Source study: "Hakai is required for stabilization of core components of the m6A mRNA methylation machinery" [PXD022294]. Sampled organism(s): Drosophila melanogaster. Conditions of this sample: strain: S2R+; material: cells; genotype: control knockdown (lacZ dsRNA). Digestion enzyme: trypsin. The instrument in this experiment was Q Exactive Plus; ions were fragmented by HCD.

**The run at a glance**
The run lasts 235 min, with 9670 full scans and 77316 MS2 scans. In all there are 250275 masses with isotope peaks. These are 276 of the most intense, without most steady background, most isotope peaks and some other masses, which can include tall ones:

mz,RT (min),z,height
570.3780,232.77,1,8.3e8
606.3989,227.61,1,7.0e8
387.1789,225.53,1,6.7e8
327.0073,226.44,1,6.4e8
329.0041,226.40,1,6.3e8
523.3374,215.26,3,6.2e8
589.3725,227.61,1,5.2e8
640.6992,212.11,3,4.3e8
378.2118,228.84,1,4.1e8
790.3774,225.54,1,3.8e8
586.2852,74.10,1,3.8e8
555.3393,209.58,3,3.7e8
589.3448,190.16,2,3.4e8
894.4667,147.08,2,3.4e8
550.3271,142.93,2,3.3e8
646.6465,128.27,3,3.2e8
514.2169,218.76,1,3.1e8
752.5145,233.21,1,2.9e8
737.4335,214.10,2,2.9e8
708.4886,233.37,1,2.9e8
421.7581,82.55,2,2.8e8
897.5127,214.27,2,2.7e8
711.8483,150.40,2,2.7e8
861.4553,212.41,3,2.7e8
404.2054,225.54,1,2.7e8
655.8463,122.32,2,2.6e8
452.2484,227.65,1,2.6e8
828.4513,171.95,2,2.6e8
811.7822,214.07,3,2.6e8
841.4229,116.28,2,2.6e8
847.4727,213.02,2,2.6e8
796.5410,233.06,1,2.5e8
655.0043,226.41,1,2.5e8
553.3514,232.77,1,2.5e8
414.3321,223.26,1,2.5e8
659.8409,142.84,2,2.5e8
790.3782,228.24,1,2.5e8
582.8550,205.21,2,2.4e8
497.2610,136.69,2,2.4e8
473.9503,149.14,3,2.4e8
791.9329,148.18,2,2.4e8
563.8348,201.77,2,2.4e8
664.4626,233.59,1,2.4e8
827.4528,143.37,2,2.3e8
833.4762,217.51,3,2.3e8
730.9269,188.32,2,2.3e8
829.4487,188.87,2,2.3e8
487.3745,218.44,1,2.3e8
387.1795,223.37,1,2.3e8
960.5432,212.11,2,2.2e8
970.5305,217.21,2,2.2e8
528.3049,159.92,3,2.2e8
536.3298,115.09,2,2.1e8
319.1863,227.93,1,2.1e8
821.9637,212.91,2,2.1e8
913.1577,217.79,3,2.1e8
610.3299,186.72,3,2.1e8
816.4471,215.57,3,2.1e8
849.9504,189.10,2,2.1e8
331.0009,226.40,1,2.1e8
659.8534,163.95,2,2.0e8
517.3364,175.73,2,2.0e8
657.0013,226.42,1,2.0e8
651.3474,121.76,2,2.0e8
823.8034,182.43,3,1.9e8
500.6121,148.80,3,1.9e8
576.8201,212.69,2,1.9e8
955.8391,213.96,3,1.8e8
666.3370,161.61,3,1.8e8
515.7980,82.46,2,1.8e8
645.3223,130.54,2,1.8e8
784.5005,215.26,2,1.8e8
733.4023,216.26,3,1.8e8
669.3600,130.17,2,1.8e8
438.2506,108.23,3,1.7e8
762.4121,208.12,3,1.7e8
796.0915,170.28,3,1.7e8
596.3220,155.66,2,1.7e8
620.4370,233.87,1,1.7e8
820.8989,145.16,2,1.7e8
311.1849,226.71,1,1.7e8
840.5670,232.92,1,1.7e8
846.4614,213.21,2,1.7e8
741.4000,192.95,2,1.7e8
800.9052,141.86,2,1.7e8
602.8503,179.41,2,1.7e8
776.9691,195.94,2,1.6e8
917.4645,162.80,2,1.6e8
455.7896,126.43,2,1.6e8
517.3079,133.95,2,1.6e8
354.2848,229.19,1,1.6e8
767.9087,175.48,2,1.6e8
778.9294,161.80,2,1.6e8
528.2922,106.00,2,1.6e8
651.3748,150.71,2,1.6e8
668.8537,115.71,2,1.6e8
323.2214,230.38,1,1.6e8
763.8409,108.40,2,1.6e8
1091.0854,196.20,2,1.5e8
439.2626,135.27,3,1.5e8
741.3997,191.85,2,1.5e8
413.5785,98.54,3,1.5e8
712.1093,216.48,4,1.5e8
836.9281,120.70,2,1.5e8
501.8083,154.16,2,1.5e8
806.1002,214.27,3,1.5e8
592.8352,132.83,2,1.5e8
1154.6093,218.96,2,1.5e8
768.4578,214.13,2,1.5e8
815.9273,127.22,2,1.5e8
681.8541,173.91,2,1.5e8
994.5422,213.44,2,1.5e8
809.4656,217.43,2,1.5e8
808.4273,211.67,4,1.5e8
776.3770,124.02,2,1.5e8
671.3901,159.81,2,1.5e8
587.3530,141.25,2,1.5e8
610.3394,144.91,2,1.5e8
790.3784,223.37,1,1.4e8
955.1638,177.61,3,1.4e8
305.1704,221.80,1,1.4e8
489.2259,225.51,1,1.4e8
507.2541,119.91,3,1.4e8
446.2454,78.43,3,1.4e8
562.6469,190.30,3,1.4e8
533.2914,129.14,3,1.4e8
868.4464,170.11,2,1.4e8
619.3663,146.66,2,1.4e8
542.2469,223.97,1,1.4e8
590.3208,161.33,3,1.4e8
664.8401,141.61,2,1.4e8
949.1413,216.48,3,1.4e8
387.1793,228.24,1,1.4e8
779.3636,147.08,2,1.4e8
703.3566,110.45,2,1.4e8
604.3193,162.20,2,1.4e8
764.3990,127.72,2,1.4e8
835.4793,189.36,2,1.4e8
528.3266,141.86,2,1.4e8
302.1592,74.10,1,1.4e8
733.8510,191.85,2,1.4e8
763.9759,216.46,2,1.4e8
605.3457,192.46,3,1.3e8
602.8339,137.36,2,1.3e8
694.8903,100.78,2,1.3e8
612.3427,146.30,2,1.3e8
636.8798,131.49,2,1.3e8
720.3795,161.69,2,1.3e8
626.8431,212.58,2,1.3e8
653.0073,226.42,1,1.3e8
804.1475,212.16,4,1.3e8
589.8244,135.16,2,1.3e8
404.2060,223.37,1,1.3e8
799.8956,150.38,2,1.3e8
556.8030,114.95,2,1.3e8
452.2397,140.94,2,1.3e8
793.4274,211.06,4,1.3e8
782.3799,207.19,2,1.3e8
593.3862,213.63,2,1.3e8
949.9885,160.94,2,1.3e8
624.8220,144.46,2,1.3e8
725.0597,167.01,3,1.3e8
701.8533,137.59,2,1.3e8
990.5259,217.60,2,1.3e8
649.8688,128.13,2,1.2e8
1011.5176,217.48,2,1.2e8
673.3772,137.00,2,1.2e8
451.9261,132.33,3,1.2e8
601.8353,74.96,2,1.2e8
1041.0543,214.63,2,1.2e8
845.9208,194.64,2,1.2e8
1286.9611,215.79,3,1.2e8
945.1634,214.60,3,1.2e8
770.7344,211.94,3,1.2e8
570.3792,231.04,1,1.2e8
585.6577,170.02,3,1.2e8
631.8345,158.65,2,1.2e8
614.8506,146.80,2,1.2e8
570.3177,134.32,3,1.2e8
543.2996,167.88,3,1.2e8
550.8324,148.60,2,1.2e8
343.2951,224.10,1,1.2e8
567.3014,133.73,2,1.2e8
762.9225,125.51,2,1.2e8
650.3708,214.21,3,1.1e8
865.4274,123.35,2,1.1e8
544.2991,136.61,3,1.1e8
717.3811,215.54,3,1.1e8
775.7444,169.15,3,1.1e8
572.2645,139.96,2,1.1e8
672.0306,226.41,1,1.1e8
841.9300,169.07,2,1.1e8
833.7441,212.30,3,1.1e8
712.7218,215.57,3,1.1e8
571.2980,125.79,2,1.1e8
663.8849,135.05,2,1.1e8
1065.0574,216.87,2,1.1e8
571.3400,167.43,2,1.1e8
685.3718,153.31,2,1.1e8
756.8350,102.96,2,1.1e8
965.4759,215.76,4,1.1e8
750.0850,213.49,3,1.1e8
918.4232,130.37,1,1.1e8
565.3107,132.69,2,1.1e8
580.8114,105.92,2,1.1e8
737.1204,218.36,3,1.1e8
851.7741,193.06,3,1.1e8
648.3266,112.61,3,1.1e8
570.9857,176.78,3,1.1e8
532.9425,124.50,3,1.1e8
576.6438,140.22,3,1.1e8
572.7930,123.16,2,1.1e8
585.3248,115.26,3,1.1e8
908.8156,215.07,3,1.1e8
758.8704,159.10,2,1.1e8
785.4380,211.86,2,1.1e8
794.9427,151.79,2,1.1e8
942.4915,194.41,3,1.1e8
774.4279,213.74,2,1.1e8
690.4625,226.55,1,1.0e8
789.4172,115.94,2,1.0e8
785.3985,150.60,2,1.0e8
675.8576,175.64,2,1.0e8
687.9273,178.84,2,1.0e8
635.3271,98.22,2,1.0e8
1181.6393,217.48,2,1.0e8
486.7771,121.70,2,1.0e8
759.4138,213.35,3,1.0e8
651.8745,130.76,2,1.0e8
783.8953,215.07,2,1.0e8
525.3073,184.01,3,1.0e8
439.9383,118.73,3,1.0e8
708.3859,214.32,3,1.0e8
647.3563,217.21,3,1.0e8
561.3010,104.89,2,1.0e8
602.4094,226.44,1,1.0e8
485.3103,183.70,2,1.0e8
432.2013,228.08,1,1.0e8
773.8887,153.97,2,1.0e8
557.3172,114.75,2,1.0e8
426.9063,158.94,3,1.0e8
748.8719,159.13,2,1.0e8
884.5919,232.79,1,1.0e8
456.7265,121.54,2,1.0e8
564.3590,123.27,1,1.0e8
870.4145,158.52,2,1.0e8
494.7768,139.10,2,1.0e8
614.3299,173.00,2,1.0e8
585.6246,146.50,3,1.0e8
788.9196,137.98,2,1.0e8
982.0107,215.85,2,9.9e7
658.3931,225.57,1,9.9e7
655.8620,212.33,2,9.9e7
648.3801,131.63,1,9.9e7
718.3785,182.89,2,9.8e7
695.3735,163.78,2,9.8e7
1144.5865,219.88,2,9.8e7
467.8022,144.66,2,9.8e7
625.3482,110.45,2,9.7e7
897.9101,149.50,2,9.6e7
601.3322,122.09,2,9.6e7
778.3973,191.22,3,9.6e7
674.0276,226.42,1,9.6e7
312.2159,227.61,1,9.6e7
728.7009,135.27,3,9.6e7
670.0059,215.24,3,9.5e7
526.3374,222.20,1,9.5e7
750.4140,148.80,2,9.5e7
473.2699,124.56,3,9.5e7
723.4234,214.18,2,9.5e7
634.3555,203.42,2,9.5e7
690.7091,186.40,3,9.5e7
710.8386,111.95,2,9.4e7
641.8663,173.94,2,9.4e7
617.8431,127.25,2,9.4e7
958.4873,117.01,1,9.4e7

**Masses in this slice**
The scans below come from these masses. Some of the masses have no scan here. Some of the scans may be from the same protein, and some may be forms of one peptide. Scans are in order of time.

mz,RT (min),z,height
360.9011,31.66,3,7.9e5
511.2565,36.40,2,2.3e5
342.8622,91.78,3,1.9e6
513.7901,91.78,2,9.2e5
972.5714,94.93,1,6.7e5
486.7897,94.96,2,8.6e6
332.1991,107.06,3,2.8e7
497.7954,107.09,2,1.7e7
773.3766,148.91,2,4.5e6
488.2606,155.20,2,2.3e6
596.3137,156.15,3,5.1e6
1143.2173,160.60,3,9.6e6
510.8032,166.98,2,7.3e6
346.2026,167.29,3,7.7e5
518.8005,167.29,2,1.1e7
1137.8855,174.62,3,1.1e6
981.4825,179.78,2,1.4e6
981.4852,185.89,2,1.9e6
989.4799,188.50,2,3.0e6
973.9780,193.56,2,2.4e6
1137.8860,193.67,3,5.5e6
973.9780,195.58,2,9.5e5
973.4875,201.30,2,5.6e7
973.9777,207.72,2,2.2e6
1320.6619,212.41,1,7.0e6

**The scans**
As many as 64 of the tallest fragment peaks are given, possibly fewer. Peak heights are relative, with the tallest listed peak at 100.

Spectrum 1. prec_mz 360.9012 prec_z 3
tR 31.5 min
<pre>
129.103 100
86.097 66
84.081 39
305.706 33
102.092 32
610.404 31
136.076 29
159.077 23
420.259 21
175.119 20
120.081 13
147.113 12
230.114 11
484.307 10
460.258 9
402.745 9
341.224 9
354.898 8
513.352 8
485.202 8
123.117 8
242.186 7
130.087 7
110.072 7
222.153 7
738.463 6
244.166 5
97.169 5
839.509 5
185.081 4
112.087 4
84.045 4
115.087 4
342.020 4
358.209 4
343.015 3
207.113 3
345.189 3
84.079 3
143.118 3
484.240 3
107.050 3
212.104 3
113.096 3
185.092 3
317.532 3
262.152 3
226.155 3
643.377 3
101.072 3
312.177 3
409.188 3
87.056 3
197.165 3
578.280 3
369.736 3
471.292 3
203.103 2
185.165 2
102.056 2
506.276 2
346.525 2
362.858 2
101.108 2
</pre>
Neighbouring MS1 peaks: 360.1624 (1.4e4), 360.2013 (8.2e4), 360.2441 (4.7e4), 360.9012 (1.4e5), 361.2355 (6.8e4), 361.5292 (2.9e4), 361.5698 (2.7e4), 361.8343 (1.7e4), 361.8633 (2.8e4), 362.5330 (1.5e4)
Explained peaks: 84.081 is immonium K-NH3; 86.097 is immonium L/I; 101.108 is immonium K; 112.087 is immonium R-NH3; 129.103 is y1-H2O; 130.087 is y1-NH3; 147.113 is y1; 212.104 is int(TGA-H2O); 226.155 is y2-H2O; 230.114 is int(TGA); 242.186 is b2; 244.166 is y2; 305.706 is y5++; 354.898 is parent-H2O+++; 358.209 is int(KTGA); 369.736 is y7++; 420.259 is y8++; 471.292 is b5; 484.307 is y9++; 513.352 is y4; 610.404 is y5; 738.463 is y7; 839.509 is y8
Candidate: LKTGAPLRPK
Assignment confidence: high, 99%
Close rivals: none found
Protein: Filamin-A (cher, Q9VEN1)

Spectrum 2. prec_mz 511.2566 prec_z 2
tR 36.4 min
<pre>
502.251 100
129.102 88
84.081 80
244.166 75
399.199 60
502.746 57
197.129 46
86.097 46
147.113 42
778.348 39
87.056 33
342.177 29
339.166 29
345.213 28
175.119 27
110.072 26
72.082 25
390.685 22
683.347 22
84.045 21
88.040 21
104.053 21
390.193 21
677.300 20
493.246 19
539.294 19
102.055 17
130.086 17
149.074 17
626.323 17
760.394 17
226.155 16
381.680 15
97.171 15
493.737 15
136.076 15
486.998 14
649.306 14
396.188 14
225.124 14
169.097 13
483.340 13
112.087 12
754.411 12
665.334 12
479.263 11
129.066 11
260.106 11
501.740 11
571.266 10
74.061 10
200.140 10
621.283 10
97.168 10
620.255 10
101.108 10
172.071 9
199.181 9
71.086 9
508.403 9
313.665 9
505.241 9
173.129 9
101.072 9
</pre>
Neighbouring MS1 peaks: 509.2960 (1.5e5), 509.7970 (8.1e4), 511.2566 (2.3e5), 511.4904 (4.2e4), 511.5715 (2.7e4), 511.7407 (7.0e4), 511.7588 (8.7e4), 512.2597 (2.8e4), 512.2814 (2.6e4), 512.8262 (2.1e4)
Explained peaks: 74.061 is immonium T; 84.045 is a1; 84.081 is immonium K-NH3; 86.097 is immonium L/I; 87.056 is immonium N; 101.072 is immonium Q; 101.108 is immonium K; 110.072 is immonium H; 129.102 is y1-H2O; 130.086 is y1-NH3; 147.113 is y1; 172.071 is int(NG); 197.129 is a2; 225.124 is b2; 226.155 is y2-H2O; 244.166 is y2; 313.665 is y6++; 339.166 is b3; 342.177 is y7++; 345.213 is y3; 390.193 is y8-H2O++; 390.685 is y8-NH3++; 396.188 is b4; 399.199 is y8++; 502.251 is parent-H2O++; 502.746 is parent-NH3++; 539.294 is y5; 626.323 is y6; 649.306 is a7; 665.334 is y7-H2O; 677.300 is b7; 683.347 is y7; 778.348 is b8
Candidate: [Gln->pyro-Glu]-QLNGSGHTPK
Assignment confidence: high, 99%
Close rivals: none found
Protein: Filamin-A (cher, Q9VEN1)

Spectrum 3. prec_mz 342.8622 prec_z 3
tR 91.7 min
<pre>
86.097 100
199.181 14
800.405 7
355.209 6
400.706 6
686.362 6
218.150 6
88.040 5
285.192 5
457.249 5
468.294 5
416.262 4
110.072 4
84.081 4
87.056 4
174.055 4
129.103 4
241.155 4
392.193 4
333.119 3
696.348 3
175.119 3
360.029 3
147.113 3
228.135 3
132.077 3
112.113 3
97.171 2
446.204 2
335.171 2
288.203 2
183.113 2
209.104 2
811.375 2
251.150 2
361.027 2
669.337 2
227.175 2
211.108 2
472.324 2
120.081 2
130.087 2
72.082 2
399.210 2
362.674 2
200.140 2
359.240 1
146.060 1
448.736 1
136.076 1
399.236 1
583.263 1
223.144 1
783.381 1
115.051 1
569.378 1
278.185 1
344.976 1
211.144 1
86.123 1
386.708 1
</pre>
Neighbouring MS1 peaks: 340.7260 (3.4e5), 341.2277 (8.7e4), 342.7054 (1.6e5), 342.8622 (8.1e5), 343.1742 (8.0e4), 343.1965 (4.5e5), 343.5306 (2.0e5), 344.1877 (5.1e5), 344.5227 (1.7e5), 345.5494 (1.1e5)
Explained peaks: 84.081 is immonium K-NH3; 86.097 is immonium L/I; 87.056 is immonium N; 110.072 is immonium H; 129.103 is y1-H2O; 130.087 is y1-NH3; 147.113 is y1; 199.181 is a2; 200.140 is y2-H2O; 209.104 is int(HA); 218.150 is y2; 227.175 is b2; 228.135 is int(LN); 251.150 is int(IH); 333.119 is int(NW[Dioxidation]); 335.171 is y5-NH3++; 355.209 is y3; 392.193 is y6-NH3++; 400.706 is y6++; 446.204 is int(LNW[Dioxidation]); 448.736 is y7-NH3++; 457.249 is y7++; 468.294 is y4; 583.263 is int(NW[Dioxidation]IH); 669.337 is y5-NH3; 686.362 is y5; 783.381 is y6-NH3; 800.405 is y6
Candidate: LLNW[Dioxidation]IHAK
Assignment confidence: fairly high, 90%
Close rivals: none found
Protein: Filamin-A (cher, Q9VEN1)

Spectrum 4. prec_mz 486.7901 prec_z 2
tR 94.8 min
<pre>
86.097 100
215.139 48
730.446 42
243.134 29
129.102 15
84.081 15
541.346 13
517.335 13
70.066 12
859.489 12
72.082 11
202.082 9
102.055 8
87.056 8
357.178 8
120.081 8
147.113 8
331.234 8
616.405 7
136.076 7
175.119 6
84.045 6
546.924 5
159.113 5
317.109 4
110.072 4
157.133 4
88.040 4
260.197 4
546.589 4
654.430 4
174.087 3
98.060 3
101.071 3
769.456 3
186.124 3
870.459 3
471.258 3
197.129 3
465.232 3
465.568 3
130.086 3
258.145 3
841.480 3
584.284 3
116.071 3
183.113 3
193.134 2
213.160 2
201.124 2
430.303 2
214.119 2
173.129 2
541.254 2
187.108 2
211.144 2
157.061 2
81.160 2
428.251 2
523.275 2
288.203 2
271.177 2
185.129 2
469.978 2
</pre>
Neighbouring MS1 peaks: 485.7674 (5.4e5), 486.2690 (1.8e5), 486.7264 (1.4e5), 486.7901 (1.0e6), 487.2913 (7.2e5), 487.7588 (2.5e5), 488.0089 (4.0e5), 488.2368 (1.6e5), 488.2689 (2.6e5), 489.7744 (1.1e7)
Explained peaks: 72.082 is immonium V; 84.045 is immonium E-H2O; 84.081 is immonium K-NH3; 86.097 is immonium L/I; 87.056 is immonium N; 102.055 is immonium E; 129.102 is y1-H2O; 130.086 is y1-NH3; 147.113 is y1; 157.133 is int(AL-CO); 159.113 is int(VS-CO); 185.129 is int(AL); 186.124 is int(NV-CO); 187.108 is int(VS); 214.119 is int(NV); 215.139 is a2; 243.134 is b2; 258.145 is int(SVA); 260.197 is y2; 331.234 is y3; 357.178 is b3; 430.303 is y4; 517.335 is y5; 616.405 is y6; 730.446 is y7; 841.480 is y8-H2O; 859.489 is y8
Candidate: LENVSVALK
Assignment confidence: high, 99%
Close rivals: none found
Protein: Filamin-A (cher, Q9VEN1)

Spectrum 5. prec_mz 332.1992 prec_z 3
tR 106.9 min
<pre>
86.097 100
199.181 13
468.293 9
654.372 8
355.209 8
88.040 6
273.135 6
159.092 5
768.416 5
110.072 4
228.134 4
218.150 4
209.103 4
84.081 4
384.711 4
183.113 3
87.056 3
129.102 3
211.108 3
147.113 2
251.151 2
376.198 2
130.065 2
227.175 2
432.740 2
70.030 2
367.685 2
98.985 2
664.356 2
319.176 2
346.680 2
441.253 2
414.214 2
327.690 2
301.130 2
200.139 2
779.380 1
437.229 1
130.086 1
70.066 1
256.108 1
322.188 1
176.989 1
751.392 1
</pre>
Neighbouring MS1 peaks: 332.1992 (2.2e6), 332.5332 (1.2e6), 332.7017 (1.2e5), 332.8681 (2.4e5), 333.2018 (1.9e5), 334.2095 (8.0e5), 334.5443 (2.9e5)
Against scan 3, this peptide measures about 31.99 Da lighter. Shared peaks include that scan's b2, y1, y2, y3 and y4. Shifted by that mass, divided by the ion's charge: scan 3's y5 to 654.372, y6 to 768.416, y6++ to 384.711, y7++ to 441.253.
Explained peaks: 84.081 is immonium K-NH3; 86.097 is immonium L/I; 87.056 is immonium N; 110.072 is immonium H; 129.102 is y1-H2O; 130.086 is y1-NH3; 147.113 is y1; 159.092 is immonium W; 199.181 is a2; 200.139 is y2-H2O; 209.103 is int(HA); 218.150 is y2; 227.175 is b2; 228.134 is int(LN); 251.151 is int(IH); 273.135 is int(NW-CO); 301.130 is int(NW); 319.176 is y5-NH3++; 322.188 is int(IHA); 327.690 is y5++; 355.209 is y3; 376.198 is y6-NH3++; 384.711 is y6++; 414.214 is int(LNW); 432.740 is y7-NH3++; 437.229 is int(WIH); 441.253 is y7++; 468.293 is y4; 654.372 is y5; 751.392 is y6-NH3; 768.416 is y6
Candidate: LLNWIHAK
Assignment confidence: high, 99%
Close rivals: none found
Protein: Filamin-A (cher, Q9VEN1)

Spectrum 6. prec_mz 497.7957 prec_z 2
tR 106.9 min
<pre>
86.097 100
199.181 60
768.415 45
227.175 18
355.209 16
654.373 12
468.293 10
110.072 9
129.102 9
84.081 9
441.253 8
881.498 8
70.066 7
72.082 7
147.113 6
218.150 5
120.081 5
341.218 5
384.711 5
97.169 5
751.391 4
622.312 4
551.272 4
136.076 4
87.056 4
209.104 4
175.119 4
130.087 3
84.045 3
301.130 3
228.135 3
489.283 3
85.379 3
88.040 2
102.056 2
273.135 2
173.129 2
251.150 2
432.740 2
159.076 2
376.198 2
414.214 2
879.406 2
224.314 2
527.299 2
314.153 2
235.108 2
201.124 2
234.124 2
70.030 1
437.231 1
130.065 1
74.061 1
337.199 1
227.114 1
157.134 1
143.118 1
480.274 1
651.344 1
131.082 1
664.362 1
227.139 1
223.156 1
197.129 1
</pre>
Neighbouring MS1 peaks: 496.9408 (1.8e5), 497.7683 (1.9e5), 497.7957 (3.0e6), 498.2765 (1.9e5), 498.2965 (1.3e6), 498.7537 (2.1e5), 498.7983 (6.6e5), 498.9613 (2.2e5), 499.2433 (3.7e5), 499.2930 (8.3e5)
The same neutral mass as scan 5, at another charge and at about the same time. Recurring here: scan 5's y1, y2, y3, y4, y5, y6, y6++ and y7++.
Explained peaks: 84.081 is immonium K-NH3; 86.097 is immonium L/I; 87.056 is immonium N; 110.072 is immonium H; 129.102 is y1-H2O; 130.087 is y1-NH3; 147.113 is y1; 199.181 is a2; 201.124 is y2-NH3; 209.104 is int(HA); 218.150 is y2; 223.156 is int(IH-CO); 227.175 is b2; 228.135 is int(LN); 251.150 is int(IH); 273.135 is int(NW-CO); 301.130 is int(NW); 337.199 is y3-H2O; 341.218 is b3; 355.209 is y3; 376.198 is y6-NH3++; 384.711 is y6++; 414.214 is int(LNW); 432.740 is y7-NH3++; 437.231 is int(WIH); 441.253 is y7++; 468.293 is y4; 489.283 is parent-NH3++; 527.299 is b4; 551.272 is int(NWIH); 654.373 is y5; 751.391 is y6-NH3; 768.415 is y6; 881.498 is y7
Candidate: LLNWIHAK
Assignment confidence: high, 99%
Close rivals: none found
Protein: Filamin-A (cher, Q9VEN1)

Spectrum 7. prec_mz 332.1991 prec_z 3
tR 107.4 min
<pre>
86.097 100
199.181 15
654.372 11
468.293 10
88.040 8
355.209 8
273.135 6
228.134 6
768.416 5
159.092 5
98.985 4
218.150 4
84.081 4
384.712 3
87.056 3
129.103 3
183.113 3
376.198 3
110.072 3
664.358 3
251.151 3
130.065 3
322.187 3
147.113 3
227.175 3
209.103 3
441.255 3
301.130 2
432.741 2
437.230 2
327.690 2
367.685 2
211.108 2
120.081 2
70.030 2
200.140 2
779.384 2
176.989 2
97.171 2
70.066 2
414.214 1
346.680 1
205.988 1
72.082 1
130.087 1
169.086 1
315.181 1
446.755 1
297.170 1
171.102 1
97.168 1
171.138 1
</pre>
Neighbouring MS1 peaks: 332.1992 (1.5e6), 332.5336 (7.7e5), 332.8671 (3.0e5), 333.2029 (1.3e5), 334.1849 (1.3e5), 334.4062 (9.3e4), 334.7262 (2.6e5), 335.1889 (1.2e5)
Same precursor as scan 5 and at about the same time. Recurring here: scan 5's y2, y3, y4, y5, y5++, y6, y6++ and y7++.
Explained peaks: 84.081 is immonium K-NH3; 86.097 is immonium L/I; 87.056 is immonium N; 110.072 is immonium H; 129.103 is y1-H2O; 130.087 is y1-NH3; 147.113 is y1; 159.092 is immonium W; 199.181 is a2; 200.140 is y2-H2O; 209.103 is int(HA); 218.150 is y2; 227.175 is b2; 228.134 is int(LN); 251.151 is int(IH); 273.135 is int(NW-CO); 301.130 is int(NW); 322.187 is int(IHA); 327.690 is y5++; 355.209 is y3; 376.198 is y6-NH3++; 384.712 is y6++; 414.214 is int(LNW); 432.741 is y7-NH3++; 437.230 is int(WIH); 441.255 is y7++; 468.293 is y4; 654.372 is y5; 768.416 is y6
Candidate: LLNWIHAK
Assignment confidence: high, 99%
Close rivals: none found
Protein: Filamin-A (cher, Q9VEN1)

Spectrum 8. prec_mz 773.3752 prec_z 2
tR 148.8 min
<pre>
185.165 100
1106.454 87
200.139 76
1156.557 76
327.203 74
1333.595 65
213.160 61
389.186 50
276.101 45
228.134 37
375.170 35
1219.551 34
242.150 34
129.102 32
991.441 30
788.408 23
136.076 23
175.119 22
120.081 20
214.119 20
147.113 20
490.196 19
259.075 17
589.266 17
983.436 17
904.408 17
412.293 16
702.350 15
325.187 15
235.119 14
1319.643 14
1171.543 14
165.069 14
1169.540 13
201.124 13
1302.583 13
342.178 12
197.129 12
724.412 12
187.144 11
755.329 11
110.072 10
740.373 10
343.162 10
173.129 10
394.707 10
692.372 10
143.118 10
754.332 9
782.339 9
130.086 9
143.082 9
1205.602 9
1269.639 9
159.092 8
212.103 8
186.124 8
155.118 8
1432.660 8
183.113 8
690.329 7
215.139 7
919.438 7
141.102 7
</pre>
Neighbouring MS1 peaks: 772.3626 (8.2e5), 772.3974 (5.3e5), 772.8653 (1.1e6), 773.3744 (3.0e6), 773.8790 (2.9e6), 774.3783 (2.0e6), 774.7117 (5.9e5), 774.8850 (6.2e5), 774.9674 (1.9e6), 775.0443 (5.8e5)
Explained peaks: 129.102 is y1-H2O; 130.086 is y1-NH3; 147.113 is y1; 185.165 is a2; 186.124 is int(VN-CO); 200.139 is int(NI-CO); 213.160 is b2; 214.119 is int(VN); 228.134 is int(NI); 327.203 is b3; 343.162 is int(NID); 375.170 is y2; 490.196 is y3; 589.266 is y4; 702.350 is y5; 904.408 is y7; 991.441 is y8; 1219.551 is y10; 1333.595 is y11; 1432.660 is y12
Candidate: IVNIDSSDIVDC[Nethylmaleimide]K
Assignment confidence: high, 99%
Close rivals: none found
Protein: Filamin-A (cher, Q9VEN1)

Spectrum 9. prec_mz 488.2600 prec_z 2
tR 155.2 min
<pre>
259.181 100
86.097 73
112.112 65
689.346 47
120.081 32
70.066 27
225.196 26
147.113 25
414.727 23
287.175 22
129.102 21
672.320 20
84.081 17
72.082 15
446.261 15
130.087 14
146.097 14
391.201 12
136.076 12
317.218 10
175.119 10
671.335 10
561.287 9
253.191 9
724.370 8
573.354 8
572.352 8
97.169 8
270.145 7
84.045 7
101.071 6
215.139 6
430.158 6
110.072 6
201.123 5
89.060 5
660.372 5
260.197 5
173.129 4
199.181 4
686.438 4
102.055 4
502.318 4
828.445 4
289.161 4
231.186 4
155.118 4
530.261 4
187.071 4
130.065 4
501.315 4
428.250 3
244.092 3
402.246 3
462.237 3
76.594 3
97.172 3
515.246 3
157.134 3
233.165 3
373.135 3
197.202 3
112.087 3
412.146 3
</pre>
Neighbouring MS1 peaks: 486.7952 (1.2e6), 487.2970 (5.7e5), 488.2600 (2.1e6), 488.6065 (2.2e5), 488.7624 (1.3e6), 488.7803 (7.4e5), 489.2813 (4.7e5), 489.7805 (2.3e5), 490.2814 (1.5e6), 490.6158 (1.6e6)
Explained peaks: none made
Candidate: unassigned

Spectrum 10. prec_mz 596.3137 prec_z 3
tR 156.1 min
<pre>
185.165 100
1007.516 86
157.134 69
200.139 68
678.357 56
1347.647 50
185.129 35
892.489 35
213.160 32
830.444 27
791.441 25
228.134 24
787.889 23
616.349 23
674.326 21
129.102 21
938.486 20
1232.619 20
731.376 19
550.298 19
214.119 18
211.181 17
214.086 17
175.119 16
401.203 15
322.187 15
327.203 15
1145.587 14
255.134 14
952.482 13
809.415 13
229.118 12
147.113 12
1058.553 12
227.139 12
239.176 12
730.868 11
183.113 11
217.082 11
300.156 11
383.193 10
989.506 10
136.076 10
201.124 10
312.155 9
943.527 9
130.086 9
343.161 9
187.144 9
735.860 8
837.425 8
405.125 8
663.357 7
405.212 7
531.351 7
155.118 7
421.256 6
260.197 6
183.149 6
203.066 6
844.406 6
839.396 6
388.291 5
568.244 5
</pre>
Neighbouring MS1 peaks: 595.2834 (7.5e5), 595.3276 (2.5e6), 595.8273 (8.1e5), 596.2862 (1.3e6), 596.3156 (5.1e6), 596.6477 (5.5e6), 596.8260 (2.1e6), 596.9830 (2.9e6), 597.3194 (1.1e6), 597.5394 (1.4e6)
Relative to scan 8, the neutral mass is about 241.18 Da heavier. Shared peaks include that scan's b2, b3 and y1. Moved by the same mass: that scan's y2 to 616.349 (y4 here), y3 to 731.376 (y5 here), y4 to 830.444 (y6 here), y5 to 943.527 (y7 here), y7 to 1145.587 (y9 here).
Explained peaks: 129.102 is y1-H2O; 130.086 is y1-NH3; 147.113 is y1; 185.165 is a2; 213.160 is b2; 260.197 is y2; 327.203 is b3; 343.161 is int(NID); 388.291 is y3; 405.125 is int(DSSD); 616.349 is y4; 674.326 is y11++; 730.868 is y12++; 731.376 is y5; 787.889 is y13++; 830.444 is y6; 837.425 is y14++; 844.406 is b8; 943.527 is y7; 1058.553 is y8; 1145.587 is y9; 1232.619 is y10; 1347.647 is y11
Candidate: IVNIDSSDIVDC[Nethylmaleimide]KLK
Assignment confidence: high, 99%
Close rivals: none found
Protein: Filamin-A (cher, Q9VEN1)
Likely co-fragmented peptide: ALDTLQEVFR, charge 2, m/z 596.32; its peaks: 175.119 is y1; 185.129 is b2; 300.156 is b3; 322.187 is y2; 401.203 is b4; 421.256 is y3; 550.298 is y4; 678.357 is y5; 791.441 is y6; 892.489 is y7; 1007.516 is y8

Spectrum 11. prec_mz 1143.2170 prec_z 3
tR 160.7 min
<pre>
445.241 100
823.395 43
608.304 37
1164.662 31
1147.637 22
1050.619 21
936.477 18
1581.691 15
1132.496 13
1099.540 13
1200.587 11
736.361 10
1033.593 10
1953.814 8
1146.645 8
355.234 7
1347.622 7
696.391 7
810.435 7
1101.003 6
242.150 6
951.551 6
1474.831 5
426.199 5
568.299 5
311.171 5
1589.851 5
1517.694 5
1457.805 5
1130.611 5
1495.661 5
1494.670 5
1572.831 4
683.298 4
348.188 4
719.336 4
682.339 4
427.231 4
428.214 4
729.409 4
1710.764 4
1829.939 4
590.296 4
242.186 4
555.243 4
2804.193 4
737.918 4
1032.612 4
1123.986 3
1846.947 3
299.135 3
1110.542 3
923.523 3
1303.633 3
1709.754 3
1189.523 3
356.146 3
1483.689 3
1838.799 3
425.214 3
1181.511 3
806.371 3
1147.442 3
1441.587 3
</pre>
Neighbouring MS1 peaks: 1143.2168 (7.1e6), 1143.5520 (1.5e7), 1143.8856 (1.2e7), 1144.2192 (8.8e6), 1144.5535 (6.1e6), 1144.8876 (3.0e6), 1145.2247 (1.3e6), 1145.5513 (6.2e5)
Explained peaks: 242.150 is b2; 242.186 is int(IK); 299.135 is int(PNS); 311.171 is int(VNP); 348.188 is y3; 355.234 is b3; 356.146 is int(PEE); 425.214 is int(VNPN); 426.199 is int(PNVD); 427.231 is y4-H2O; 428.214 is y4-NH3; 445.241 is y4; 555.243 is int(PNVDE); 568.299 is int(PEELV); 590.296 is y5-H2O; 608.304 is y5; 682.339 is int(PEELVN); 683.298 is int(PNVDEQ); 719.336 is y6-NH3; 729.409 is b13-NH3++; 736.361 is y6; 737.918 is b13++; 806.371 is y7-NH3; 823.395 is y7; 936.477 is y8; 951.551 is b8; 1032.612 is b9-H2O; 1033.593 is b9-NH3; 1050.619 is b9; 1099.540 is y9; 1123.986 is y19-NH3++; 1132.496 is y19++; 1146.645 is b10-H2O; 1147.637 is b10-NH3; 1164.662 is b10; 1189.523 is y20++; 1200.587 is y10; 1347.622 is y11; 1457.805 is b13-NH3; 1474.831 is b13; 1483.689 is b25-NH3++; 1494.670 is y12; 1495.661 is y12 isotope; 1517.694 is y13-CH4SO; 1572.831 is b14-NH3; 1581.691 is y13; 1589.851 is b14; 1709.754 is y14; 1710.764 is y14 isotope; 1829.939 is b16-NH3; 1838.799 is y15; 1846.947 is b16; 1953.814 is y16
Candidate: QLIKPEELVNPNVDEQSM[Oxidation]M[Oxidation]TYLSQYPNSK
Assignment confidence: high, 99%
Close rivals: none found
Protein: Filamin-A (cher, Q9VEN1)

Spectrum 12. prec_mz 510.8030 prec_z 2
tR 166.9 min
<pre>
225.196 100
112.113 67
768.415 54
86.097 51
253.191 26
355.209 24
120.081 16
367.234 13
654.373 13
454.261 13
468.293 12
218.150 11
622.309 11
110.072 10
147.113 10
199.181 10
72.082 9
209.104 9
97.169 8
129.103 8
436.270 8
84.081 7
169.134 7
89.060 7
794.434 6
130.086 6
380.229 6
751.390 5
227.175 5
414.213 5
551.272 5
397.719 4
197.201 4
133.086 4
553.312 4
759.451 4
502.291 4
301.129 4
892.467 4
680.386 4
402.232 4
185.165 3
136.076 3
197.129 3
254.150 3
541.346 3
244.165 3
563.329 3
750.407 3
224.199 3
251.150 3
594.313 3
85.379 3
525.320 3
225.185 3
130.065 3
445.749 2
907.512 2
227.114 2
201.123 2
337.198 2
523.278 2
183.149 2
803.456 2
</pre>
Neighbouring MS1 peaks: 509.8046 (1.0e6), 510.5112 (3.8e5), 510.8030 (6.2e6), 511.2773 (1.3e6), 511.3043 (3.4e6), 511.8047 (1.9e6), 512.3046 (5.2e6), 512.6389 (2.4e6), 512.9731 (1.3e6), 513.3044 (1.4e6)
Explained peaks: none made
Candidate: no reliable match

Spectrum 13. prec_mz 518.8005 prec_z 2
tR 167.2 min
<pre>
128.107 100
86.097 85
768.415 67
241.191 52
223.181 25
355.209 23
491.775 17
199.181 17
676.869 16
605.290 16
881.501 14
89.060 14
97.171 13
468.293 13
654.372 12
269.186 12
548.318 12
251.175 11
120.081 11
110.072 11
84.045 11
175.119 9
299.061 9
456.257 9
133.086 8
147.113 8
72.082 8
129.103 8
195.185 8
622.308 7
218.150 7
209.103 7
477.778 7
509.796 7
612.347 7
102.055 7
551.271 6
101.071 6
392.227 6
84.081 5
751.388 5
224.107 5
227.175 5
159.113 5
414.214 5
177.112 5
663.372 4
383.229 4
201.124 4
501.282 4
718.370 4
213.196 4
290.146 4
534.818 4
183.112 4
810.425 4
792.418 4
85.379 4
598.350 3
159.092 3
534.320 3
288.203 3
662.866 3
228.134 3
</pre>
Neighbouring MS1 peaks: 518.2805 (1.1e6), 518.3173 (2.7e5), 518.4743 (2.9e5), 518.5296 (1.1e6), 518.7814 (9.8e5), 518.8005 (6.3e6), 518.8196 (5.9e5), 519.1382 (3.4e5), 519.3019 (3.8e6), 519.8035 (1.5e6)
Against scan 6, this peptide measures about 42.01 Da heavier. Shared peaks include scan 6's y1, y2, y3, y4, y5, y6 and y7. Moved by the same mass: scan 6's b2 to 269.186, b3 to 383.229.
Explained peaks: 84.081 is immonium K-NH3; 86.097 is immonium L/I; 110.072 is immonium H; 128.107 is a1; 129.103 is y1-H2O; 147.113 is y1; 159.092 is immonium W; 201.124 is y2-NH3; 209.103 is int(HA); 218.150 is y2; 228.134 is int(LN); 241.191 is a2; 251.175 is b2-H2O; 269.186 is b2; 355.209 is y3; 383.229 is b3; 414.214 is int(LNW); 468.293 is y4; 509.796 is parent-H2O++; 551.271 is int(NWIH); 654.372 is y5; 751.388 is y6-NH3; 768.415 is y6; 881.501 is y7
Candidate: [Acetyl]-LLNWIHAK
Assignment confidence: fairly high, 85%
Close rivals: none found
Protein: Filamin-A (cher, Q9VEN1)

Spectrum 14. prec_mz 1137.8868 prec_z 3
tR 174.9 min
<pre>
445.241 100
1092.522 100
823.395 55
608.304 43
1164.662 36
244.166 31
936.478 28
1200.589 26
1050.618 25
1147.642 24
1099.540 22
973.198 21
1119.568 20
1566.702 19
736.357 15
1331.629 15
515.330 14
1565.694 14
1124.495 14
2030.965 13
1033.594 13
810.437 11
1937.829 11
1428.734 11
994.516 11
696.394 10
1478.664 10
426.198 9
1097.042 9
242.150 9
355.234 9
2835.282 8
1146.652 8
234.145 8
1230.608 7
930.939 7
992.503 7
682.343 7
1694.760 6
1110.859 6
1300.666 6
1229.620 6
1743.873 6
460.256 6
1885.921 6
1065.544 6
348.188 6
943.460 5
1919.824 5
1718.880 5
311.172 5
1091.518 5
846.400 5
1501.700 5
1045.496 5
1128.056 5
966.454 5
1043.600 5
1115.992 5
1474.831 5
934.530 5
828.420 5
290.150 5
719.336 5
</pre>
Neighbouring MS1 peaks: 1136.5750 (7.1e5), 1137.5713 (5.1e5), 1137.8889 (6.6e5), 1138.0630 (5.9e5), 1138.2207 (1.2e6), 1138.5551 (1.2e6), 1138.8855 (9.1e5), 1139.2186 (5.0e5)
Compared with scan 11, the neutral mass is about 15.99 Da lighter. Shared peaks include scan 11's y3, y4, y5, y6, y7, y8, y9 and y10. Moved by the same mass, divided by the ion's charge: that scan's y11 to 1331.629, y12 to 1478.664, y13 to 1565.694, y16 to 1937.829, y19++ to 1124.495.
Explained peaks: 234.145 is y2; 242.150 is b2; 311.172 is int(VNP); 348.188 is y3; 355.234 is b3; 426.198 is int(PNVD); 445.241 is y4; 608.304 is y5; 682.343 is int(PEELVN); 719.336 is y6-NH3; 736.357 is y6; 823.395 is y7; 934.530 is b8-NH3; 936.478 is y8; 1033.594 is b9-NH3; 1050.618 is b9; 1099.540 is y9; 1115.992 is y19-NH3++; 1124.495 is y19++; 1146.652 is b10-H2O; 1147.642 is b10-NH3; 1164.662 is b10; 1200.589 is y10; 1331.629 is y11; 1474.831 is b13; 1478.664 is y12; 1501.700 is y13-CH4SO; 1565.694 is y13; 1566.702 is y13 isotope; 1718.880 is b15; 1919.824 is y16-H2O; 1937.829 is y16
Candidate: QLIKPEELVNPNVDEQSM[Oxidation]MTYLSQYPNSK
Assignment confidence: fairly high, 95%
Close rivals: none found
Protein: Filamin-A (cher, Q9VEN1)

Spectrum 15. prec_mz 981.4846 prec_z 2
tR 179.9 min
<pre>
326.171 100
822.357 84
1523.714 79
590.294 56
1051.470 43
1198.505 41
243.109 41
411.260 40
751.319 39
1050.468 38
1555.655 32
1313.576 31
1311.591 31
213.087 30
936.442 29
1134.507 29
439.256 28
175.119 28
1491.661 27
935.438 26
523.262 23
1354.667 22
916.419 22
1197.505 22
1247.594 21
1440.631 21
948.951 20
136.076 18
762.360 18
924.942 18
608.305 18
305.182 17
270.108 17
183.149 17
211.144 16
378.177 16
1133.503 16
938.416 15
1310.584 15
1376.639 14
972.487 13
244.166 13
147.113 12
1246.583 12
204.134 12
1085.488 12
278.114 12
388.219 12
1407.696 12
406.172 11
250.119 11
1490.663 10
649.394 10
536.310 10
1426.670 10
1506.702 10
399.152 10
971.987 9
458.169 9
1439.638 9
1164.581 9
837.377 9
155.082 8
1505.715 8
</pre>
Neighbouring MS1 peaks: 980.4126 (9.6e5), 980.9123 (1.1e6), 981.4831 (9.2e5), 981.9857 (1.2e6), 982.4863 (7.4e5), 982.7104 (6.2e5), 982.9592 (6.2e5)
Explained peaks: 147.113 is y1; 183.149 is a2; 204.134 is y2; 211.144 is b2; 305.182 is y3; 326.171 is b3; 388.219 is y4-H2O; 411.260 is a4; 439.256 is b4; 536.310 is b5; 590.294 is y5-H2O; 608.305 is y5; 649.394 is b6; 762.360 is y13++; 837.377 is y7; 924.942 is y16++; 938.416 is y8; 972.487 is parent-H2O++; 1085.488 is y9; 1313.576 is y11; 1354.667 is b12; 1426.670 is y12; 1505.715 is y13-H2O; 1523.714 is y13
Candidate: IPDLPINNFTNDW[Oxidation]TTGK
Assignment confidence: medium, 75%
Close rivals: none found
Protein: Filamin-A (cher, Q9VEN1), if the peptide is right

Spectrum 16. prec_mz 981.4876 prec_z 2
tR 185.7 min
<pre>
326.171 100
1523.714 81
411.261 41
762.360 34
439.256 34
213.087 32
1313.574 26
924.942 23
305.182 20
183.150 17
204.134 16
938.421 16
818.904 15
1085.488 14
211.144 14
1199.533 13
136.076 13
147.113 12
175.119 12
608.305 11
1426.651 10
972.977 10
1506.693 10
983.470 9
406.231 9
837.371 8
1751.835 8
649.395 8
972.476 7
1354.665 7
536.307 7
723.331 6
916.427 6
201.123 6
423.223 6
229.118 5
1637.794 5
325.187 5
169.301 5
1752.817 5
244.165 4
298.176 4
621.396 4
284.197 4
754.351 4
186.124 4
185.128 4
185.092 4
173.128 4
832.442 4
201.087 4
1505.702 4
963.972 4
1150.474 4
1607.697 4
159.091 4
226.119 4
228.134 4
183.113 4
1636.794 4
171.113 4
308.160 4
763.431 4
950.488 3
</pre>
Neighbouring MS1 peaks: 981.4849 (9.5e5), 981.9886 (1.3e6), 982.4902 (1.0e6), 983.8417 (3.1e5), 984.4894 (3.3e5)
Explained peaks: 147.113 is y1; 159.091 is immonium W; 183.150 is a2; 185.092 is int(PD-CO); 186.124 is y2-H2O; 201.123 is int(DL-CO); 204.134 is y2; 211.144 is b2; 213.087 is int(PD); 228.134 is int(IN); 229.118 is int(DL); 298.176 is a3; 305.182 is y3; 308.160 is b3-H2O; 325.187 is int(PIN); 326.171 is b3; 406.231 is y4; 411.261 is a4; 423.223 is int(PDLP); 439.256 is b4; 536.307 is b5; 608.305 is y5; 621.396 is a6; 649.395 is b6; 723.331 is y6; 762.360 is y13++; 763.431 is b7; 818.904 is y14++; 837.371 is y7; 916.427 is y16-NH3++; 924.942 is y16++; 938.421 is y8; 972.476 is parent-H2O++; 972.977 is parent-NH3++; 1085.488 is y9; 1199.533 is y10; 1313.574 is y11; 1354.665 is b12; 1426.651 is y12; 1505.702 is y13-H2O; 1506.693 is y13-NH3; 1523.714 is y13; 1636.794 is y14; 1637.794 is y14 isotope; 1751.835 is y15
Candidate: IPDLPINNFTNDW[Oxidation]TTGK
Assignment confidence: fairly high, 90%
Close rivals: none found
Protein: Filamin-A (cher, Q9VEN1)

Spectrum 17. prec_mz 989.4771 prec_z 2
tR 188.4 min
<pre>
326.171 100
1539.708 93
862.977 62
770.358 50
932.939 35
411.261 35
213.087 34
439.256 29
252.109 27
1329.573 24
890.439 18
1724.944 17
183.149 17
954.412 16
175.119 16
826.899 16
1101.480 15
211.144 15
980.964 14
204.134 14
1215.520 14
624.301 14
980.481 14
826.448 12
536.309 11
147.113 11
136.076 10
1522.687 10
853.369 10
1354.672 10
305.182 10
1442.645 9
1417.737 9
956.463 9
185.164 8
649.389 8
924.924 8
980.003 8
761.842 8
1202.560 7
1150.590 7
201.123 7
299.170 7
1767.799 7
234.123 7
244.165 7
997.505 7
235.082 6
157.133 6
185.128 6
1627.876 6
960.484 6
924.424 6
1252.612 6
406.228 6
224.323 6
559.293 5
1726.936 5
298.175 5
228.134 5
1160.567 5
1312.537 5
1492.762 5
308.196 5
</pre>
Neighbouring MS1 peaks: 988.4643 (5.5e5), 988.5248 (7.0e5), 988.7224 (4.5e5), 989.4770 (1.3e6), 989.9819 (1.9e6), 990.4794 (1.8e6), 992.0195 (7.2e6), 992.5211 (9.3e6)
Compared with scan 16, this peptide measures about 15.98 Da heavier. The peaks in common include that scan's b4, b5, b6, b12, y1, y2, y3 and y4. Shifted by that mass: scan 16's y7 to 853.369, y8 to 954.412, y9 to 1101.480, y10 to 1215.520, y11 to 1329.573.
Explained peaks: 147.113 is y1; 183.149 is a2; 204.134 is y2; 211.144 is b2; 213.087 is int(PD); 228.134 is int(IN); 298.175 is a3; 305.182 is y3; 326.171 is b3; 406.228 is y4; 411.261 is a4; 439.256 is b4; 536.309 is b5; 624.301 is y5; 649.389 is b6; 761.842 is y13-NH3++; 770.358 is y13++; 826.899 is y14++; 853.369 is y7; 924.424 is y16-NH3++; 924.924 is y16-NH3++ isotope; 932.939 is y16++; 954.412 is y8; 980.481 is parent-H2O++; 980.964 is parent-NH3++; 1101.480 is y9; 1215.520 is y10; 1312.537 is y11-NH3; 1329.573 is y11; 1354.672 is b12; 1442.645 is y12; 1522.687 is y13-NH3; 1539.708 is y13
Candidate: IPDLPINNFTNDW[Dioxidation]TTGK
Assignment confidence: fairly high, 90%
Close rivals: none found
Protein: Filamin-A (cher, Q9VEN1)

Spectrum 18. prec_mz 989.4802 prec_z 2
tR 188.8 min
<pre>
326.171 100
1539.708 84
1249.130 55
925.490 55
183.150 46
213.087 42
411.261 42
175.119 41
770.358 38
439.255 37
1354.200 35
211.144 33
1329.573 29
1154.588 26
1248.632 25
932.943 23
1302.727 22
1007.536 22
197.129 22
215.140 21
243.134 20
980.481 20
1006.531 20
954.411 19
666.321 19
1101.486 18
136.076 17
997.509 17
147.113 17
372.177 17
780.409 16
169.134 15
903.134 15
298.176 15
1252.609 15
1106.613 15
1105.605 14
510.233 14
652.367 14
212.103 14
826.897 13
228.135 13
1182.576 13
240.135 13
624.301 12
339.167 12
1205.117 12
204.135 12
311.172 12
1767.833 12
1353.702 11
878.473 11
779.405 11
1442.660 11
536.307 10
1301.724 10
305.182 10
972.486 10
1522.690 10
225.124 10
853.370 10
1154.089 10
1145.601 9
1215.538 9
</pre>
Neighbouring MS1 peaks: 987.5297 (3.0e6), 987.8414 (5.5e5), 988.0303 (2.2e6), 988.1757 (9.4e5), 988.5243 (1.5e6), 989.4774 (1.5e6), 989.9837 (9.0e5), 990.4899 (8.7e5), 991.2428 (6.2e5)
Same precursor as scan 17 and at about the same time. Recurring here: that scan's y9, y10, y11, y12, y13, y13++, y14++ and y16++.
Explained peaks: 147.113 is y1; 183.150 is a2; 204.135 is y2; 211.144 is b2; 213.087 is int(PD); 228.135 is int(IN); 298.176 is a3; 305.182 is y3; 326.171 is b3; 411.261 is a4; 439.255 is b4; 536.307 is b5; 624.301 is y5; 770.358 is y13++; 826.897 is y14++; 853.370 is y7; 932.943 is y16++; 954.411 is y8; 980.481 is parent-H2O++; 1006.531 is b9-H2O; 1007.536 is b9-H2O isotope; 1101.486 is y9; 1215.538 is y10; 1329.573 is y11; 1442.660 is y12; 1522.690 is y13-NH3; 1539.708 is y13; 1767.833 is y15
Candidate: IPDLPINNFTNDW[Dioxidation]TTGK
Assignment confidence: fairly high, 90%
Close rivals: none found
Protein: Filamin-A (cher, Q9VEN1)

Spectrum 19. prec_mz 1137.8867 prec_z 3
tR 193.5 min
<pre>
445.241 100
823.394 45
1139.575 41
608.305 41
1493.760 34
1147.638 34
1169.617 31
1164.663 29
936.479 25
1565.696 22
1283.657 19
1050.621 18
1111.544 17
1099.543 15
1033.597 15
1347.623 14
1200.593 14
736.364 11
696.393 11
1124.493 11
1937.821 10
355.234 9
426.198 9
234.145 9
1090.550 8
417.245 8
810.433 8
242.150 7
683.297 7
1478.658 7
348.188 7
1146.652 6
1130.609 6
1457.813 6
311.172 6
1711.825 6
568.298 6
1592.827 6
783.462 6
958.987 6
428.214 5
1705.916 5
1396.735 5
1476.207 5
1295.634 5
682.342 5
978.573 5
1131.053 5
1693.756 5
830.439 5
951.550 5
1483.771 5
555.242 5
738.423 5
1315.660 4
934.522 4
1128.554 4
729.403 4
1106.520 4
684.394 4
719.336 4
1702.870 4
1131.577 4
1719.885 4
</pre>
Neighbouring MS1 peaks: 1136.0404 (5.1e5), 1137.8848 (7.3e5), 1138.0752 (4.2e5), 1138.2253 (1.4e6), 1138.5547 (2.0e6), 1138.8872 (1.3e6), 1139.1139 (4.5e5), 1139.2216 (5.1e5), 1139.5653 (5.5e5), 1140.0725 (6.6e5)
Same precursor as scan 14, but 19 min later. A modification may sit on another residue here, which would move the fragments between the two sites. The peaks in common include scan 14's y7, y8, y9, y10, y12, y13, y16 and y19++.
Explained peaks: 234.145 is y2; 242.150 is b2; 311.172 is int(VNP); 348.188 is y3; 355.234 is b3; 426.198 is int(PNVD); 428.214 is y4-NH3; 445.241 is y4; 555.242 is int(PNVDE); 568.298 is int(PEELV); 608.305 is y5; 682.342 is int(PEELVN); 683.297 is int(PNVDEQ); 719.336 is y6-NH3; 729.403 is b13-NH3++; 736.364 is y6; 823.394 is y7; 934.522 is b8-NH3; 936.479 is y8; 951.550 is b8; 958.987 is b17-NH3++; 1033.597 is b9-NH3; 1050.621 is b9; 1099.543 is y9; 1124.493 is y19++; 1146.652 is b10-H2O; 1147.638 is b10-NH3; 1164.663 is b10; 1200.593 is y10; 1347.623 is y11; 1478.658 is y12; 1565.696 is y13; 1693.756 is y14; 1937.821 is y16
Candidate: QLIKPEELVNPNVDEQSMM[Oxidation]TYLSQYPNSK
Assignment confidence: high, 98%
Close rivals: none found
Protein: Filamin-A (cher, Q9VEN1)

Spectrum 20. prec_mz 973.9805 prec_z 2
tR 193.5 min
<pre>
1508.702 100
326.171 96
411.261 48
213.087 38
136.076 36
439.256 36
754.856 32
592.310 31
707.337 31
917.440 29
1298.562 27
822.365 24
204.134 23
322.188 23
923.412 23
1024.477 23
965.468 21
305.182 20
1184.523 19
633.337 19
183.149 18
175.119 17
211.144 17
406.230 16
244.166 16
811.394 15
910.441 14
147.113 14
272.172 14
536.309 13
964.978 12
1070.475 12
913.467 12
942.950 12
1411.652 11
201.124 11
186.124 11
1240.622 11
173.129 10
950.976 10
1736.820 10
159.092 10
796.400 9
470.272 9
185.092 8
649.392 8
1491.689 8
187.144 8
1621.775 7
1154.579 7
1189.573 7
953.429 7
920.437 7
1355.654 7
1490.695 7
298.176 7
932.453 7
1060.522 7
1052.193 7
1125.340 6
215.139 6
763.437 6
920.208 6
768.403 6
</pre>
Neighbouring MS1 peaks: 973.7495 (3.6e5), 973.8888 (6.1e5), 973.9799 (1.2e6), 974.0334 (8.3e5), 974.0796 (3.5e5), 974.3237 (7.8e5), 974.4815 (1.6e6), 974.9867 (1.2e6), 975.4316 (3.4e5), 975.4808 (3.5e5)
Relative to scan 16, the neutral mass is about 15.01 Da lighter. The peaks in common include that scan's b4, b5, b6, b7, y1, y2, y3 and y4. Shifted by that mass: that scan's y7 to 822.365, y8 to 923.412, y9 to 1070.475, y10 to 1184.523, y11 to 1298.562.
Explained peaks: 147.113 is y1; 159.092 is immonium W; 183.149 is a2; 185.092 is int(PD-CO); 186.124 is y2-H2O; 204.134 is y2; 211.144 is b2; 213.087 is int(PD); 298.176 is a3; 305.182 is y3; 326.171 is b3; 406.230 is y4; 411.261 is a4; 439.256 is b4; 536.309 is b5; 592.310 is y5; 649.392 is b6; 707.337 is y6; 754.856 is y13++; 763.437 is b7; 811.394 is y14++; 822.365 is y7; 917.440 is y16++; 923.412 is y8; 964.978 is parent-H2O++; 965.468 is parent-NH3++; 1070.475 is y9; 1184.523 is y10; 1240.622 is b11; 1298.562 is y11; 1355.654 is b12; 1411.652 is y12; 1490.695 is y13-H2O; 1491.689 is y13-NH3; 1508.702 is y13; 1621.775 is y14; 1736.820 is y15
Candidate: IPDLPINNFTN[Deamidated]DWTTGK
Assignment confidence: high, 99%
Close rivals: none found
Protein: Filamin-A (cher, Q9VEN1)

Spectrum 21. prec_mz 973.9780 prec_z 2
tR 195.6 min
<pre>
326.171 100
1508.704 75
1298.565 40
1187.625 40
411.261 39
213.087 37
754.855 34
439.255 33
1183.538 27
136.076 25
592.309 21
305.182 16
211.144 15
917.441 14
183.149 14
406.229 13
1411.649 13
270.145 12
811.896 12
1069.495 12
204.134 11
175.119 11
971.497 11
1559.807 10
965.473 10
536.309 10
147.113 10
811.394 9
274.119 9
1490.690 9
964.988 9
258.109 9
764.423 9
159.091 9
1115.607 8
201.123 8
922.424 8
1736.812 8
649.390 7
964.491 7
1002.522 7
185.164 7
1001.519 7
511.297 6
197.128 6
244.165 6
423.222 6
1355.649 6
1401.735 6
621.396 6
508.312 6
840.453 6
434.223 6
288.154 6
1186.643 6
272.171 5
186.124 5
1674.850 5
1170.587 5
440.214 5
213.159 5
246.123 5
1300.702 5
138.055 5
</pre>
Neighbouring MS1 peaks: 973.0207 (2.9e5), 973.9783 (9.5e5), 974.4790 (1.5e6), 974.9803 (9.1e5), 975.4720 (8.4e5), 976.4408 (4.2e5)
Same precursor as scan 20, but 2 min later. A modification may sit on another residue here, which would move the fragments between the two sites. Shared peaks include that scan's y5, y11, y12, y13, y13++, y14++, y15 and y16++.
Explained peaks: 147.113 is y1; 159.091 is immonium W; 183.149 is a2; 186.124 is y2-H2O; 204.134 is y2; 211.144 is b2; 213.087 is int(PD); 288.154 is y3-NH3; 305.182 is y3; 326.171 is b3; 406.229 is y4; 411.261 is a4; 423.222 is int(PDLP); 439.255 is b4; 440.214 is int(PIN[Deamidated]N); 508.312 is a5; 536.309 is b5; 592.309 is y5; 621.396 is a6; 649.390 is b6; 754.855 is y13++; 764.423 is b7; 811.394 is y14++; 811.896 is y14++ isotope; 917.441 is y16++; 922.424 is y8; 965.473 is parent-NH3++; 1069.495 is y9; 1183.538 is y10; 1298.565 is y11; 1355.649 is b12; 1411.649 is y12; 1490.690 is y13-H2O; 1508.704 is y13; 1736.812 is y15
Candidate: IPDLPIN[Deamidated]NFTNDWTTGK
Assignment confidence: high, 99%
Close rivals: none found
Protein: Filamin-A (cher, Q9VEN1)

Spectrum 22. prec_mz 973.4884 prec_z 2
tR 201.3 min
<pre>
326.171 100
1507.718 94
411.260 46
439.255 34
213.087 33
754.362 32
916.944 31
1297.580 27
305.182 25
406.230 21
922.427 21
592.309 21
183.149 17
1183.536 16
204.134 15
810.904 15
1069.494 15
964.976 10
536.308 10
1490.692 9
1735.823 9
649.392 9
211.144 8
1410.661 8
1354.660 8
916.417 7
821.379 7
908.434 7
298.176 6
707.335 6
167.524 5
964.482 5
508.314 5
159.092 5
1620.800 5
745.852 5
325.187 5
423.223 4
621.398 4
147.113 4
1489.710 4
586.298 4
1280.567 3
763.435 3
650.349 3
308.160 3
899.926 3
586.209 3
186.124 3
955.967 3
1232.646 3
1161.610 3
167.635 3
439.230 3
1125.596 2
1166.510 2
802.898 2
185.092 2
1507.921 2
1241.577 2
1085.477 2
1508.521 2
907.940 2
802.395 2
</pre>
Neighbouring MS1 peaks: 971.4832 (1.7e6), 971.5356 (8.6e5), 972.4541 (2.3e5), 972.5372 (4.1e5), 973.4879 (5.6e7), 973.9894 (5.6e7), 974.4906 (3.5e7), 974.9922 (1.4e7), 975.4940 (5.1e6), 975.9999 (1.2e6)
Against scan 21, the neutral mass is about 0.98 Da lighter. Shared peaks include that scan's y1, y2, y3, y4, y5, y8, y9 and y10. Shifted by that mass: that scan's b7 to 763.435, b12 to 1354.660, y11 to 1297.580, y12 to 1410.661, y13 to 1507.718.
Explained peaks: 147.113 is y1; 159.092 is immonium W; 183.149 is a2; 185.092 is int(PD-CO); 186.124 is y2-H2O; 204.134 is y2; 211.144 is b2; 213.087 is int(PD); 298.176 is a3; 305.182 is y3; 308.160 is b3-H2O; 325.187 is int(PIN); 326.171 is b3; 406.230 is y4; 411.260 is a4; 423.223 is int(PDLP); 439.230 is int(PINN); 439.255 is b4; 508.314 is a5; 536.308 is b5; 586.298 is int(PINNF); 592.309 is y5; 621.398 is a6; 649.392 is b6; 650.349 is int(PDLPIN); 707.335 is y6; 745.852 is y13-NH3++; 754.362 is y13++; 763.435 is b7; 802.395 is y14-NH3++; 802.898 is y14-NH3++ isotope; 810.904 is y14++; 821.379 is y7; 907.940 is y16-H2O++; 908.434 is y16-NH3++; 916.944 is y16++; 922.427 is y8; 964.482 is parent-H2O++; 964.976 is parent-NH3++; 1069.494 is y9; 1125.596 is b10; 1166.510 is y10-NH3; 1183.536 is y10; 1297.580 is y11; 1354.660 is b12; 1410.661 is y12; 1489.710 is y13-H2O; 1490.692 is y13-NH3; 1507.718 is y13; 1620.800 is y14; 1735.823 is y15
Candidate: IPDLPINNFTNDWTTGK
Assignment confidence: high, 99%
Close rivals: none found
Protein: Filamin-A (cher, Q9VEN1)

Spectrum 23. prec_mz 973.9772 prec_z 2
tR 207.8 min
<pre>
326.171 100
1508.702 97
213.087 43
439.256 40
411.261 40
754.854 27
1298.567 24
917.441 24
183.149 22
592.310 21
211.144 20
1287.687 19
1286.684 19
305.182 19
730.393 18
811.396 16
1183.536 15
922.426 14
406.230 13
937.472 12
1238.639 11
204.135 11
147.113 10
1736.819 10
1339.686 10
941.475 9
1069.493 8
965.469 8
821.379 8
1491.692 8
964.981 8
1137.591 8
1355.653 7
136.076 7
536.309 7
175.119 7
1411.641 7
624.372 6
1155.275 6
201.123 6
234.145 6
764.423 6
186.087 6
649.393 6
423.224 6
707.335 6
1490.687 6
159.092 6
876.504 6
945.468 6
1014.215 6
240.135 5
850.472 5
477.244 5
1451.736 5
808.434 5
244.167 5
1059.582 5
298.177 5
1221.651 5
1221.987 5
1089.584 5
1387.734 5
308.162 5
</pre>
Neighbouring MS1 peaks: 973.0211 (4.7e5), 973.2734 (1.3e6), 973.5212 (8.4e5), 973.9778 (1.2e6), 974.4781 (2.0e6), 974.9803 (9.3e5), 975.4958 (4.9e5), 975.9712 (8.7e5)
The same precursor as scan 21, but 12 min later. Recurring here: scan 21's y10, y11, y12, y13, y13++, y14++, y15 and y16++.
Explained peaks: 147.113 is y1; 159.092 is immonium W; 183.149 is a2; 204.135 is y2; 211.144 is b2; 213.087 is int(PD); 298.177 is a3; 305.182 is y3; 308.162 is b3-H2O; 326.171 is b3; 406.230 is y4; 411.261 is a4; 423.224 is int(PDLP); 439.256 is b4; 536.309 is b5; 592.310 is y5; 649.393 is b6; 707.335 is y6; 754.854 is y13++; 764.423 is b7; 811.396 is y14++; 821.379 is y7; 917.441 is y16++; 922.426 is y8; 964.981 is parent-H2O++; 965.469 is parent-NH3++; 1069.493 is y9; 1183.536 is y10; 1298.567 is y11; 1355.653 is b12; 1411.641 is y12; 1490.687 is y13-H2O; 1491.692 is y13-H2O isotope; 1508.702 is y13; 1736.819 is y15
Candidate: IPDLPIN[Deamidated]NFTNDWTTGK
Assignment confidence: high, 99%
Close rivals: none found
Protein: Filamin-A (cher, Q9VEN1)

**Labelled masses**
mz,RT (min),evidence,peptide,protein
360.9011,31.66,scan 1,LKTGAPLRPK,cher
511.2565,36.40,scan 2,[Gln->pyro-Glu]-QLNGSGHTPK,cher
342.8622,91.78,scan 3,LLNW[Dioxidation]IHAK,cher
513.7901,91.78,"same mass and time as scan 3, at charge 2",LLNW[Dioxidation]IHAK,cher
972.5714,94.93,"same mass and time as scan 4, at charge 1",LENVSVALK,cher
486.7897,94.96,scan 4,LENVSVALK,cher
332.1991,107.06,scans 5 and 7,LLNWIHAK,cher
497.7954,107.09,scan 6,LLNWIHAK,cher
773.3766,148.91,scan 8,IVNIDSSDIVDC[Nethylmaleimide]K,cher
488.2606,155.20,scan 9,unlabelled,-
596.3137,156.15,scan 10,IVNIDSSDIVDC[Nethylmaleimide]KLK,cher
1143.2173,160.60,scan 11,QLIKPEELVNPNVDEQSM[Oxidation]M[Oxidation]TYLSQYPNSK,cher
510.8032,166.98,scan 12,unlabelled,-
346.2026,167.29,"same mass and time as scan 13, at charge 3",[Acetyl]-LLNWIHAK,cher
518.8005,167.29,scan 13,[Acetyl]-LLNWIHAK,cher
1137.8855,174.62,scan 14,QLIKPEELVNPNVDEQSM[Oxidation]MTYLSQYPNSK,cher
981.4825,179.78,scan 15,IPDLPINNFTNDW[Oxidation]TTGK (uncertain),"cher, if the peptide is right"
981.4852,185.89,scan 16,IPDLPINNFTNDW[Oxidation]TTGK,cher
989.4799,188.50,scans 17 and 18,IPDLPINNFTNDW[Dioxidation]TTGK,cher
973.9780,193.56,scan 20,IPDLPINNFTN[Deamidated]DWTTGK,cher
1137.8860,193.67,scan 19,QLIKPEELVNPNVDEQSMM[Oxidation]TYLSQYPNSK,cher
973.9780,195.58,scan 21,IPDLPIN[Deamidated]NFTNDWTTGK,cher
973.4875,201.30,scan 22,IPDLPINNFTNDWTTGK,cher
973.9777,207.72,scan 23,IPDLPIN[Deamidated]NFTNDWTTGK,cher
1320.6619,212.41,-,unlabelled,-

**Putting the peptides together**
- Scans 1, 2, 3, 4, 5, 6, 7, 8, 10, 11, 13, 14, 16, 17, 18, 19, 20, 21, 22 and 23: 8 peptides of Filamin-A (cher, Q9VEN1). These scans cover residues 75-83, 92-106, 133-142, 145-169 and 213-251 of its 2210 residues. Scan 15 may belong here too.